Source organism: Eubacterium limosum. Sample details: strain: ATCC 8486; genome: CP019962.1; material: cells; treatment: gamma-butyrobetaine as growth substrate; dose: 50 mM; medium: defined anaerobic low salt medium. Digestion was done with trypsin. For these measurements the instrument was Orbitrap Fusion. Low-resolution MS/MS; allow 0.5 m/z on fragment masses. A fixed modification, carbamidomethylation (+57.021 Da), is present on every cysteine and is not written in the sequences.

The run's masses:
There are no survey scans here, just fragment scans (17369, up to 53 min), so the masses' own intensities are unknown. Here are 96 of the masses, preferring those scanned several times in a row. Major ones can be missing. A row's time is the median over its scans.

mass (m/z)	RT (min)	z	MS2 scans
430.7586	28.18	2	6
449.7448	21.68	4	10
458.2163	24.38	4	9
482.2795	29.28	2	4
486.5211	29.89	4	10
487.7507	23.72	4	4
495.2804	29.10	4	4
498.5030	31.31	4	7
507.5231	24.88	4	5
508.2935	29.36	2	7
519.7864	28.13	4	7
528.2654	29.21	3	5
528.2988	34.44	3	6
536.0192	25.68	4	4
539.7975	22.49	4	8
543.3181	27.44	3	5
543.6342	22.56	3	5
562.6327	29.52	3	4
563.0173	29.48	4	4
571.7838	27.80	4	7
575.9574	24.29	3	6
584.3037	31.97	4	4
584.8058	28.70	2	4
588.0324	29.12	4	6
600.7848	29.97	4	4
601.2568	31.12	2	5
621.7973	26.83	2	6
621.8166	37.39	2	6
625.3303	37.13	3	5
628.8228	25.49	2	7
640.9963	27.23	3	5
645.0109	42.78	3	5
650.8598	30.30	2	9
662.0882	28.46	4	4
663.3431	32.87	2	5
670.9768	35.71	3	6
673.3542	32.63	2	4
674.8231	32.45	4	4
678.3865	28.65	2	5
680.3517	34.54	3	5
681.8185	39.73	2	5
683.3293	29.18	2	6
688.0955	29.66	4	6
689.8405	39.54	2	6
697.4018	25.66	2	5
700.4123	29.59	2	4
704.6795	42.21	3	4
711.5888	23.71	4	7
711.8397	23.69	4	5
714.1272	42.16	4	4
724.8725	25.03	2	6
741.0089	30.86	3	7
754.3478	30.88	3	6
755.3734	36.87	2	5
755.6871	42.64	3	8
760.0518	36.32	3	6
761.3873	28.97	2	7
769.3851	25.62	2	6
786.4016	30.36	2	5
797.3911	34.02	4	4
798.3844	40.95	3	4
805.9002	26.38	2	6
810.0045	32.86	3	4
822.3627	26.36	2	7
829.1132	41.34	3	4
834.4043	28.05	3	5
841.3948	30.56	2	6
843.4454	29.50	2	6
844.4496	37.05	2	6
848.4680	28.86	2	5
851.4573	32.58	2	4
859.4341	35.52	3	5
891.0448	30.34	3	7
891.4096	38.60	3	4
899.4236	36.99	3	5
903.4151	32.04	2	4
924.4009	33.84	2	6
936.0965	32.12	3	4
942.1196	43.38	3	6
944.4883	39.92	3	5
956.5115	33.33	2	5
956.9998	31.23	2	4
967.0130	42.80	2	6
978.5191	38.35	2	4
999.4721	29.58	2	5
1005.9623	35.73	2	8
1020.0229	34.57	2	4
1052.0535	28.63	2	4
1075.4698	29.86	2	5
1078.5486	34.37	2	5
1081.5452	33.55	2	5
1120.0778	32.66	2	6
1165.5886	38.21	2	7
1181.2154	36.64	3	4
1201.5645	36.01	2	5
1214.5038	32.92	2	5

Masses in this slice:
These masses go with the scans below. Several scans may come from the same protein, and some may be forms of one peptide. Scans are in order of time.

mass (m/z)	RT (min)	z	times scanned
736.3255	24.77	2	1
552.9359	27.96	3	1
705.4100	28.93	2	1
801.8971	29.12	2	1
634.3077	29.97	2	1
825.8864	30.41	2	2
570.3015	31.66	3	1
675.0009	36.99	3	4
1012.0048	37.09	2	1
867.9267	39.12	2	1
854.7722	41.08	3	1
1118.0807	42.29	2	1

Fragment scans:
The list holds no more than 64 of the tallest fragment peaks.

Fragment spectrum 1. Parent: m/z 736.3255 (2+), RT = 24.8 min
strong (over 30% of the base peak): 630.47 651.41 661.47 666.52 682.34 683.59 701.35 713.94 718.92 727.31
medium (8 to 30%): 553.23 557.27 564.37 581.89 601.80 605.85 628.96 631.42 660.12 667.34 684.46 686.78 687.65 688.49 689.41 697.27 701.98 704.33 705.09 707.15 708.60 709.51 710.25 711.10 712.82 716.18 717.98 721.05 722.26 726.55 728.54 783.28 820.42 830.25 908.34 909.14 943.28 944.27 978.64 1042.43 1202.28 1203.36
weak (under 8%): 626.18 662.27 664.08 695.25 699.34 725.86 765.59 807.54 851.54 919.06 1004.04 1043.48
Best hit: VAVCVCTECVM(+15.99)K (confident)
Source protein: NAD(P)H-dependent oxidoreductase subunit E (B2M23_19315, A0AAC9QXI3)
Identified fragments: 553.23 is y(4), 682.34 is y(5) +E, 783.28 is y(6) +T, 943.28 is y(7) +C, 1042.43 is y(8) +V, 1202.28 is y(9) +C, 601.80 is y(9)^2, 651.41 is y(10)^2 +V, 686.78 is y(11)^2 +A, 689.41 is b(6), 727.31 is precursor-H2O^2, 944.27 is y(7) iso1, 1043.48 is y(8) iso1, 1203.36 is y(9) iso1

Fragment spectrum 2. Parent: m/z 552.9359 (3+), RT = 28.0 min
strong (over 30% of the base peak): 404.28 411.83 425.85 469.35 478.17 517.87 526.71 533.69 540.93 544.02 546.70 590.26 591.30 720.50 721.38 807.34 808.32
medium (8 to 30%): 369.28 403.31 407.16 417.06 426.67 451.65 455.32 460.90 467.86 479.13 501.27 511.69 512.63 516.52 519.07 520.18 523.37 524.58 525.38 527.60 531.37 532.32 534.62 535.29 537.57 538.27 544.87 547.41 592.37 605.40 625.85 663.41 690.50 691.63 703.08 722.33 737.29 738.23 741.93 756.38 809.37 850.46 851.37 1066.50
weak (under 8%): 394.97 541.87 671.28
Best hit: IGDHAENISELAEMK (confident)
Source protein: Na/Pi cotransporter family protein (PTZ04_04880, A0ABT5UKY7)
Identified fragments: 407.16 is y(3) +EMK, 478.17 is y(4) +A, 591.30 is y(5) +L, 720.50 is y(6) +E, 807.34 is y(7) +S, 404.28 is y(7)^2, 460.90 is y(8)^2 +I, 517.87 is y(9)^2 +N, 737.29 is b(7), 369.28 is b(7)^2, 850.46 is b(8) +I, 425.85 is b(8)^2, 469.35 is b(9)^2 +S, 1066.50 is b(10) +E, 533.69 is b(10)^2, 590.26 is b(11)^2 +L, 625.85 is b(12)^2 +A, 690.50 is b(13)^2 +E, 479.13 is y(4) iso1, 592.37 is y(5) iso1, 721.38 is y(6) iso1, 808.32 is y(7) iso1, 851.37 is b(8) iso1

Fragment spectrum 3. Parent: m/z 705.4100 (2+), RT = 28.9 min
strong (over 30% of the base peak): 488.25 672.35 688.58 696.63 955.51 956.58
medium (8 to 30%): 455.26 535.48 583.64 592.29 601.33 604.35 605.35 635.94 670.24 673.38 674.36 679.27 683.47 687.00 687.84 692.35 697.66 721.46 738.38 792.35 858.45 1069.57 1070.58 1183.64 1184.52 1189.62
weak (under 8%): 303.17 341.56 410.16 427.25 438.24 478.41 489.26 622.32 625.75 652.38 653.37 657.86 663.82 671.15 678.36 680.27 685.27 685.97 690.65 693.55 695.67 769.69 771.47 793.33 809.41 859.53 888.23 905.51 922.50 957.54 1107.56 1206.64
Best hit: LLNNPSVALGQVGK (confident)
Source protein: Na/Pi cotransporter family protein (PTZ04_04880, A0ABT5UKY7)
Identified fragments: 303.17 is y(3) +VGK, 488.25 is y(5) +GQ, 601.33 is y(6) +L, 672.35 is y(7) +A, 771.47 is y(8) +V, 858.45 is y(9) +S, 955.51 is y(10) +P, 478.41 is y(10)^2, 1069.57 is y(11) +N, 535.48 is y(11)^2, 1183.64 is y(12) +N, 592.29 is y(12)^2, 455.26 is b(4), 738.38 is b(7) +PSV, 809.41 is b(8) +A, 922.50 is b(9) +L, 1107.56 is b(11) +GQ, 1206.64 is b(12) +V, 438.24 is b(4)-NH3, 622.32 is b(6)-NH3, 792.35 is b(8)-NH3, 905.51 is b(9)-NH3, 1189.62 is b(12)-NH3, 427.25 is a(4), 696.63 is precursor-H2O^2, 489.26 is y(5) iso1, 673.38 is y(7) iso1, 793.33 is b(8)-NH3 iso1, 859.53 is y(9) iso1, 956.58 is y(10) iso1, 1070.58 is y(11) iso1, 1184.52 is y(12) iso1

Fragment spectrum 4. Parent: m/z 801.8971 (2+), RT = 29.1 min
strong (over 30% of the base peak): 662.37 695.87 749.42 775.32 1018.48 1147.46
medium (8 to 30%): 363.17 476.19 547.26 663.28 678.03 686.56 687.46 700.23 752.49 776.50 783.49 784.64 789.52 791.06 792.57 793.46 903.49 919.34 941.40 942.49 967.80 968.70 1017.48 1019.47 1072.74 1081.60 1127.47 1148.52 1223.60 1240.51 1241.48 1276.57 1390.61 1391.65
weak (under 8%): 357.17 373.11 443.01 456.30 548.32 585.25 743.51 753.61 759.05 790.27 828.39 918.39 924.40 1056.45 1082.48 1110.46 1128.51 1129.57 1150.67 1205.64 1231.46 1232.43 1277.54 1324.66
Best hit: VLNEEDQIDALTDK (confident)
Source protein: Na/Pi cotransporter family protein (PTZ04_04880, A0ABT5UKY7)
Identified fragments: 363.17 is y(3) +TDK, 476.19 is y(4) +L, 547.26 is y(5) +A, 662.37 is y(6) +D, 775.32 is y(7) +I, 903.49 is y(8) +Q, 1018.48 is y(9) +D, 1147.46 is y(10) +E, 1276.57 is y(11) +E, 1390.61 is y(12) +N, 695.87 is y(12)^2, 752.49 is y(13)^2 +L, 456.30 is b(4), 585.25 is b(5) +E, 700.23 is b(6) +D, 828.39 is b(7) +Q, 941.40 is b(8) +I, 1056.45 is b(9) +D, 1127.47 is b(10) +A, 1240.51 is b(11) +L, 743.51 is y(13)-H2O^2, 924.40 is b(8)-NH3, 1110.46 is b(10)-NH3, 1223.60 is b(11)-NH3, 1324.66 is b(12)-NH3, 548.32 is y(5) iso1, 663.28 is y(6) iso1, 776.50 is y(7) iso1, 942.49 is b(8) iso1, 1019.47 is y(9) iso1, 1128.51 is b(10) iso1, 1148.52 is y(10) iso1, 1241.48 is b(11) iso1, 1277.54 is y(11) iso1, 1391.65 is y(12) iso1

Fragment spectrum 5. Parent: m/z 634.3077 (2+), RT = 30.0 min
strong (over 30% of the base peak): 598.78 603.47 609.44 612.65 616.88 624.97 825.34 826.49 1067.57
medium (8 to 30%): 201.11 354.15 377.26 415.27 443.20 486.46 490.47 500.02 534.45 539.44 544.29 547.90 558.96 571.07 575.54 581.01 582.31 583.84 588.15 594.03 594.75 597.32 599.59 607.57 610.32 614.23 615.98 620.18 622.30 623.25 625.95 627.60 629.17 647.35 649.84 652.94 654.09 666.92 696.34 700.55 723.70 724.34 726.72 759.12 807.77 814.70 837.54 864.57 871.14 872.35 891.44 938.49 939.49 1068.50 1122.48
Best hit: AEEITSFIDDK (confident)
Source protein: Fe/B12 periplasmic-binding domain-containing protein (B2M23_20370, A0AAC9QXW7)
Identified fragments: 377.26 is y(3) +DDK, 724.34 is y(6) +SFI, 825.34 is y(7) +T, 938.49 is y(8) +I, 1067.57 is y(9) +E, 534.45 is y(9)^2, 598.78 is y(10)^2 +E, 201.11 is b(2) +AE, 443.20 is b(4) +EI, 544.29 is b(5) +T, 891.44 is b(8) +SFI, 415.27 is a(4), 624.97 is precursor-H2O^2, 826.49 is y(7) iso1, 1068.50 is y(9) iso1

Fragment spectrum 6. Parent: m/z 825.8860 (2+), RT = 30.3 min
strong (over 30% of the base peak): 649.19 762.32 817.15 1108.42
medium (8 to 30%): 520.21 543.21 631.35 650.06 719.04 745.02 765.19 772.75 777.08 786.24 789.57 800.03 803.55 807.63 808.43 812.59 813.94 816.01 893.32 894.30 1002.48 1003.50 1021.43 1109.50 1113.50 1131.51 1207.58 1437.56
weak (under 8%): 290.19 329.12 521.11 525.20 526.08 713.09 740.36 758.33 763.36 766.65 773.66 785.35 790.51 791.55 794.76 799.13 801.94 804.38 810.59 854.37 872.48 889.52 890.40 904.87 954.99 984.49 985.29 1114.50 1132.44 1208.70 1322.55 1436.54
Best hit: TLNDVSQMIETEDR (confident)
Source protein: Na/Pi cotransporter family protein (PTZ04_04880, A0ABT5UKY7)
Identified fragments: 290.19 is y(2) +DR, 520.21 is y(4) +TE, 649.19 is y(5) +E, 762.32 is y(6) +I, 893.32 is y(7) +M, 1021.43 is y(8) +Q, 1108.42 is y(9) +S, 1207.58 is y(10) +V, 1322.55 is y(11) +D, 1436.54 is y(12) +N, 719.04 is y(12)^2, 329.12 is b(3) +TLN, 543.21 is b(5) +DV, 758.33 is b(7) +SQ, 889.52 is b(8) +M, 1002.48 is b(9) +I, 1131.51 is b(10) +E, 525.20 is b(5)-H2O, 526.08 is b(5)-NH3, 740.36 is b(7)-H2O, 872.48 is b(8)-NH3, 984.49 is b(9)-H2O, 1113.50 is b(10)-H2O, 817.15 is precursor-H2O^2, 521.11 is y(4) iso1, 650.06 is y(5) iso1, 763.36 is y(6) iso1, 894.30 is y(7) iso1, 1003.50 is b(9) iso1, 1109.50 is y(9) iso1, 1132.44 is b(10) iso1, 1208.70 is y(10) iso1

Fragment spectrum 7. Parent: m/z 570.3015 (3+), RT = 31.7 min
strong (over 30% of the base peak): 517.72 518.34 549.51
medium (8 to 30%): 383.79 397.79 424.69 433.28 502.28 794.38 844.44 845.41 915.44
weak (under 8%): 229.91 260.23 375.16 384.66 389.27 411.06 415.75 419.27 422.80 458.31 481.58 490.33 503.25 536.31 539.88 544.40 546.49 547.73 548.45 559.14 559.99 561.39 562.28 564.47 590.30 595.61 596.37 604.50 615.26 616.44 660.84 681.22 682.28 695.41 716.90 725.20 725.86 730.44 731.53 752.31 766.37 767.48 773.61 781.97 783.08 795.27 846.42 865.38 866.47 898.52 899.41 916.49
Best hit: VGDHASNIANDILELK (confident)
Source protein: Na/Pi cotransporter family protein (PTZ04_04880, A0ABT5UKY7)
Identified fragments: 260.23 is y(2) +LK, 389.27 is y(3) +E, 502.28 is y(4) +L, 730.44 is y(6) +DI, 844.44 is y(7) +N, 915.44 is y(8) +A, 458.31 is y(8)^2, 518.34 is y(14)^3, 681.22 is b(7), 794.38 is b(8) +I, 397.79 is b(8)^2, 865.38 is b(9) +A, 433.28 is b(9)^2, 490.33 is b(10)^2 +N, 547.73 is b(11)^2 +D, 660.84 is b(13)^2 +IL, 781.97 is b(15)^2 +EL, 424.69 is b(9)-NH3^2 or b(9)-H2O^2, 503.25 is y(4) iso1, 682.28 is b(7) iso1, 731.53 is y(6) iso1, 795.27 is b(8) iso1, 845.41 is y(7) iso1, 866.47 is b(9) iso1, 916.49 is y(8) iso1

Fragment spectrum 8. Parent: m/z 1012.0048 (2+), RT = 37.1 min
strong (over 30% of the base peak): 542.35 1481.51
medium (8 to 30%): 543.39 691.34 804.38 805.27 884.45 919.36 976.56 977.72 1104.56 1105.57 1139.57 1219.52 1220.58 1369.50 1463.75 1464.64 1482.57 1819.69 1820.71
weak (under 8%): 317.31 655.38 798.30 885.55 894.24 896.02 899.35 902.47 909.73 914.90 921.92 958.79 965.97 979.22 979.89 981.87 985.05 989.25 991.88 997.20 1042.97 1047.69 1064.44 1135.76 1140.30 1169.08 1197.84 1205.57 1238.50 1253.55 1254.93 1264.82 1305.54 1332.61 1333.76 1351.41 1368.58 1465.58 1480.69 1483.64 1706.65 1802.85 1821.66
Best hit: GLYEEVIDGYNDLPQIGK (confident)
Source protein: Fe/B12 periplasmic-binding domain-containing protein (B2M23_20370, A0AAC9QXW7)
Identified fragments: 317.31 is y(3) +IGK, 542.35 is y(5) +PQ, 655.38 is y(6) +L, 884.45 is y(8) +ND, 1047.69 is y(9) +Y, 1104.56 is y(10) +G, 1219.52 is y(11) +D, 1332.61 is y(12) +I, 691.34 is b(6), 804.38 is b(7) +I, 919.36 is b(8) +D, 976.56 is b(9) +G, 1139.57 is b(10) +Y, 1253.55 is b(11) +N, 1368.58 is b(12) +D, 1481.51 is b(13) +L, 1706.65 is b(15) +PQ, 1819.69 is b(16) +I, 1351.41 is b(12)-NH3, 1463.75 is b(13)-H2O, 1464.64 is b(13)-NH3, 1802.85 is b(16)-NH3, 543.39 is y(5) iso1, 885.55 is y(8) iso1, 1105.57 is y(10) iso1, 1220.58 is y(11) iso1, 1333.76 is y(12) iso1, 1465.58 is b(13)-NH3 iso1, 1482.57 is b(13) iso1, 1820.71 is b(16) iso1

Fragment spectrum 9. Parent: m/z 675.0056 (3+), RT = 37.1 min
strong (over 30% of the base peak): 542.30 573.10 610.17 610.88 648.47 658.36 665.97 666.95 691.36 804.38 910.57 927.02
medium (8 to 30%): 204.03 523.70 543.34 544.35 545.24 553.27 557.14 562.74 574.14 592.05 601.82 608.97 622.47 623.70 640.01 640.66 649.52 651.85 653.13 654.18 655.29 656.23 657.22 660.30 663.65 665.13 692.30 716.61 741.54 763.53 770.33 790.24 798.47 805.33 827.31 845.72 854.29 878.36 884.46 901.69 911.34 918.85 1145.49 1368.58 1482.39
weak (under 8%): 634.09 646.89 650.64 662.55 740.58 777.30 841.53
Same neutral mass as scan 8, in a different charge state and at about the same time. Recurring here: that scan's b(6), b(7), b(12), y(5) and y(8).
Best hit: GLYEEVIDGYNDLPQIGK (confident)
Source protein: Fe/B12 periplasmic-binding domain-containing protein (B2M23_20370, A0AAC9QXW7)
Identified fragments: 204.03 is y(2) +GK, 542.30 is y(5) +PQI, 770.33 is y(7) +DL, 884.46 is y(8) +N, 553.27 is y(10)^2 +GY, 610.17 is y(11)^2 +D, 666.95 is y(12)^2 +I, 716.61 is y(13)^2 +V, 845.72 is y(15)^2 +EE, 927.02 is y(16)^2 +Y, 592.05 is b(5), 691.36 is b(6) +V, 804.38 is b(7) +I, 1368.58 is b(12), 741.54 is b(13)^2 +L, 790.24 is b(14)^2 +P, 854.29 is b(15)^2 +Q, 910.57 is b(16)^2 +I, 543.34 is y(5) iso1, 692.30 is b(6) iso1, 805.33 is b(7) iso1

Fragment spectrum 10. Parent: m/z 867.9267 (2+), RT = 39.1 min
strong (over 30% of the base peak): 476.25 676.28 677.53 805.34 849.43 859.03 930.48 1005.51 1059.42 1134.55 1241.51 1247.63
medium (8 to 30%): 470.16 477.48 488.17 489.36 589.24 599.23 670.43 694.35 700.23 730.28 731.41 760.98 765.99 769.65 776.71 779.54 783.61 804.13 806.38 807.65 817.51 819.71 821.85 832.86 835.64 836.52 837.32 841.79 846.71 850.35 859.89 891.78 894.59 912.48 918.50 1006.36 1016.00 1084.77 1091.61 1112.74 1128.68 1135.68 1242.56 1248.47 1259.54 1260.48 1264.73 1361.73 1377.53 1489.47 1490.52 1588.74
Best hit: GAMDIIESIESLN(+0.98)DVK (fairly confident)
Source protein: NAD(P)H-dependent oxidoreductase subunit E (B2M23_19315, A0AAC9QXI3)
Identified fragments: 476.25 is y(4), 589.24 is y(5) +L, 676.28 is y(6) +S, 805.34 is y(7) +E, 918.50 is y(8) +I, 1005.51 is y(9) +S, 1134.55 is y(10) +E, 1247.63 is y(11) +I, 804.13 is y(14)^2 +MDI, 488.17 is b(5), 730.28 is b(7) +IE, 930.48 is b(9) +SI, 1059.42 is b(10) +E, 1259.54 is b(12) +SL, 1588.74 is b(15) +N(+0.98)DV, 470.16 is b(5)-H2O, 912.48 is b(9)-H2O, 1241.51 is b(12)-H2O, 859.03 is precursor-H2O^2, 731.41 is b(7) iso1, 806.38 is y(7) iso1, 1006.36 is y(9) iso1, 1135.68 is y(10) iso1, 1242.56 is b(12)-H2O iso1, 1248.47 is y(11) iso1, 1260.48 is b(12) iso1

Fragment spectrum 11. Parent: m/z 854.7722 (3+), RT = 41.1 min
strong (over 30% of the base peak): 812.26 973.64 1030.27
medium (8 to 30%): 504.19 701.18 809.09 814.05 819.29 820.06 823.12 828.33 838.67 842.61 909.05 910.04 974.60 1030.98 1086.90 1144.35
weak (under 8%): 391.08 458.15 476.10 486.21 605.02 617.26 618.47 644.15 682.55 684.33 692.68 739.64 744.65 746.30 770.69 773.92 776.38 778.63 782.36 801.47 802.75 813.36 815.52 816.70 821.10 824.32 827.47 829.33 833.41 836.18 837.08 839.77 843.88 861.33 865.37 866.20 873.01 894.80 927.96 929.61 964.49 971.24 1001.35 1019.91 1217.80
Best hit: GAM(+15.99)DIIESIESLNDVKDVLELSR (confident)
Source protein: NAD(P)H-dependent oxidoreductase subunit E (B2M23_19315, A0AAC9QXI3)
Identified fragments: 701.18 is y(12)^2, 809.09 is y(14)^2 +ES, 865.37 is y(15)^2 +I, 909.05 is y(16)^2 +S, 1086.90 is y(19)^2 +IIE, 1144.35 is y(20)^2 +D, 1217.80 is y(21)^2 +M(+15.99), 812.26 is y(21)^3, 391.08 is b(4), 746.30 is b(7) +IIE, 833.41 is b(8) +S, 504.19 is y(4) or b(5), 973.64 is y(17)^2 or b(18)^2, 1030.27 is y(18)^2 or b(19)^2

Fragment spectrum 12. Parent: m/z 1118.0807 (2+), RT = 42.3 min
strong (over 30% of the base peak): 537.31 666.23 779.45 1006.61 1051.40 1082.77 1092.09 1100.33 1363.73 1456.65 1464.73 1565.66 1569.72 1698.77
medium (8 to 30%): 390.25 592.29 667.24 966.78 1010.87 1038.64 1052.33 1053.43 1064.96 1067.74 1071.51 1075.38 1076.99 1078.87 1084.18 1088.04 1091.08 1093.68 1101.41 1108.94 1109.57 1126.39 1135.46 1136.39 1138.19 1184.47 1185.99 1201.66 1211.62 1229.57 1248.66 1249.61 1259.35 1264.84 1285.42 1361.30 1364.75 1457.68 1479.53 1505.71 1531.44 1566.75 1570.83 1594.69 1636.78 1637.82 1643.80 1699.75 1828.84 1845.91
Best hit: IALSDVATTDLENLIEFTNR (confident)
Source protein: Na/Pi cotransporter family protein (PTZ04_04880, A0ABT5UKY7)
Identified fragments: 390.25 is y(3) +TNR, 537.31 is y(4) +F, 666.23 is y(5) +E, 779.45 is y(6) +I, 1006.61 is y(8) +NL, 1135.46 is y(9) +E, 1248.66 is y(10) +L, 1363.73 is y(11) +D, 1464.73 is y(12) +T, 1565.66 is y(13) +T, 1636.78 is y(14) +A, 1100.33 is b(11), 1229.57 is b(12) +E, 1456.65 is b(14) +NL, 1569.72 is b(15) +I, 1698.77 is b(16) +E, 1845.91 is b(17) +F, 1211.62 is b(12)-H2O, 1828.84 is b(17)-NH3, 1108.94 is precursor-H2O^2, 667.24 is y(5) iso1, 1101.41 is b(11) iso1, 1136.39 is y(9) iso1, 1249.61 is y(10) iso1, 1364.75 is y(11) iso1, 1457.68 is b(14) iso1, 1566.75 is y(13) iso1, 1570.83 is b(15) iso1, 1637.82 is y(14) iso1, 1699.75 is b(16) iso1

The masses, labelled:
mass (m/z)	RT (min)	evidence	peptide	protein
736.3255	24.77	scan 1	VAVCVCTECVM(+15.99)K	NAD(P)H-dependent oxidoreductase subunit E (A0AAC9QXI3)
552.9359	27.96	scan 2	IGDHAENISELAEMK	Na/Pi cotransporter family protein (A0ABT5UKY7)
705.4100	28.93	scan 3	LLNNPSVALGQVGK	Na/Pi cotransporter family protein (A0ABT5UKY7)
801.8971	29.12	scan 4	VLNEEDQIDALTDK	Na/Pi cotransporter family protein (A0ABT5UKY7)
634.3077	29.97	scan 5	AEEITSFIDDK	Fe/B12 periplasmic-binding domain-containing protein (A0AAC9QXW7)
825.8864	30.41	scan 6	TLNDVSQMIETEDR	Na/Pi cotransporter family protein (A0ABT5UKY7)
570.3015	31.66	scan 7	VGDHASNIANDILELK	Na/Pi cotransporter family protein (A0ABT5UKY7)
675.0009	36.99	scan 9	GLYEEVIDGYNDLPQIGK	Fe/B12 periplasmic-binding domain-containing protein (A0AAC9QXW7)
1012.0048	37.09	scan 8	GLYEEVIDGYNDLPQIGK	Fe/B12 periplasmic-binding domain-containing protein (A0AAC9QXW7)
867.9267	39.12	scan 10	GAMDIIESIESLN(+0.98)DVK	NAD(P)H-dependent oxidoreductase subunit E (A0AAC9QXI3)
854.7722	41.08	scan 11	GAM(+15.99)DIIESIESLNDVKDVLELSR	NAD(P)H-dependent oxidoreductase subunit E (A0AAC9QXI3)
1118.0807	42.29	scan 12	IALSDVATTDLENLIEFTNR	Na/Pi cotransporter family protein (A0ABT5UKY7)

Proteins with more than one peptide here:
- Scans 1, 10 and 11: 3 peptides of NAD(P)H-dependent oxidoreductase subunit E (B2M23_19315, A0AAC9QXI3). These scans cover residues 6-40 of its 86 residues.
- Scans 2, 3, 4, 6, 7 and 12: 6 peptides of Na/Pi cotransporter family protein (PTZ04_04880, A0ABT5UKY7). These scans cover residues 349-362, 440-454, 459-492, 498-511 and 543-558 of its 571 residues.
- Scans 5, 8 and 9: 2 peptides of Fe/B12 periplasmic-binding domain-containing protein (B2M23_20370, A0AAC9QXW7). These scans cover residues 87-104 and 171-181 of its 346 residues.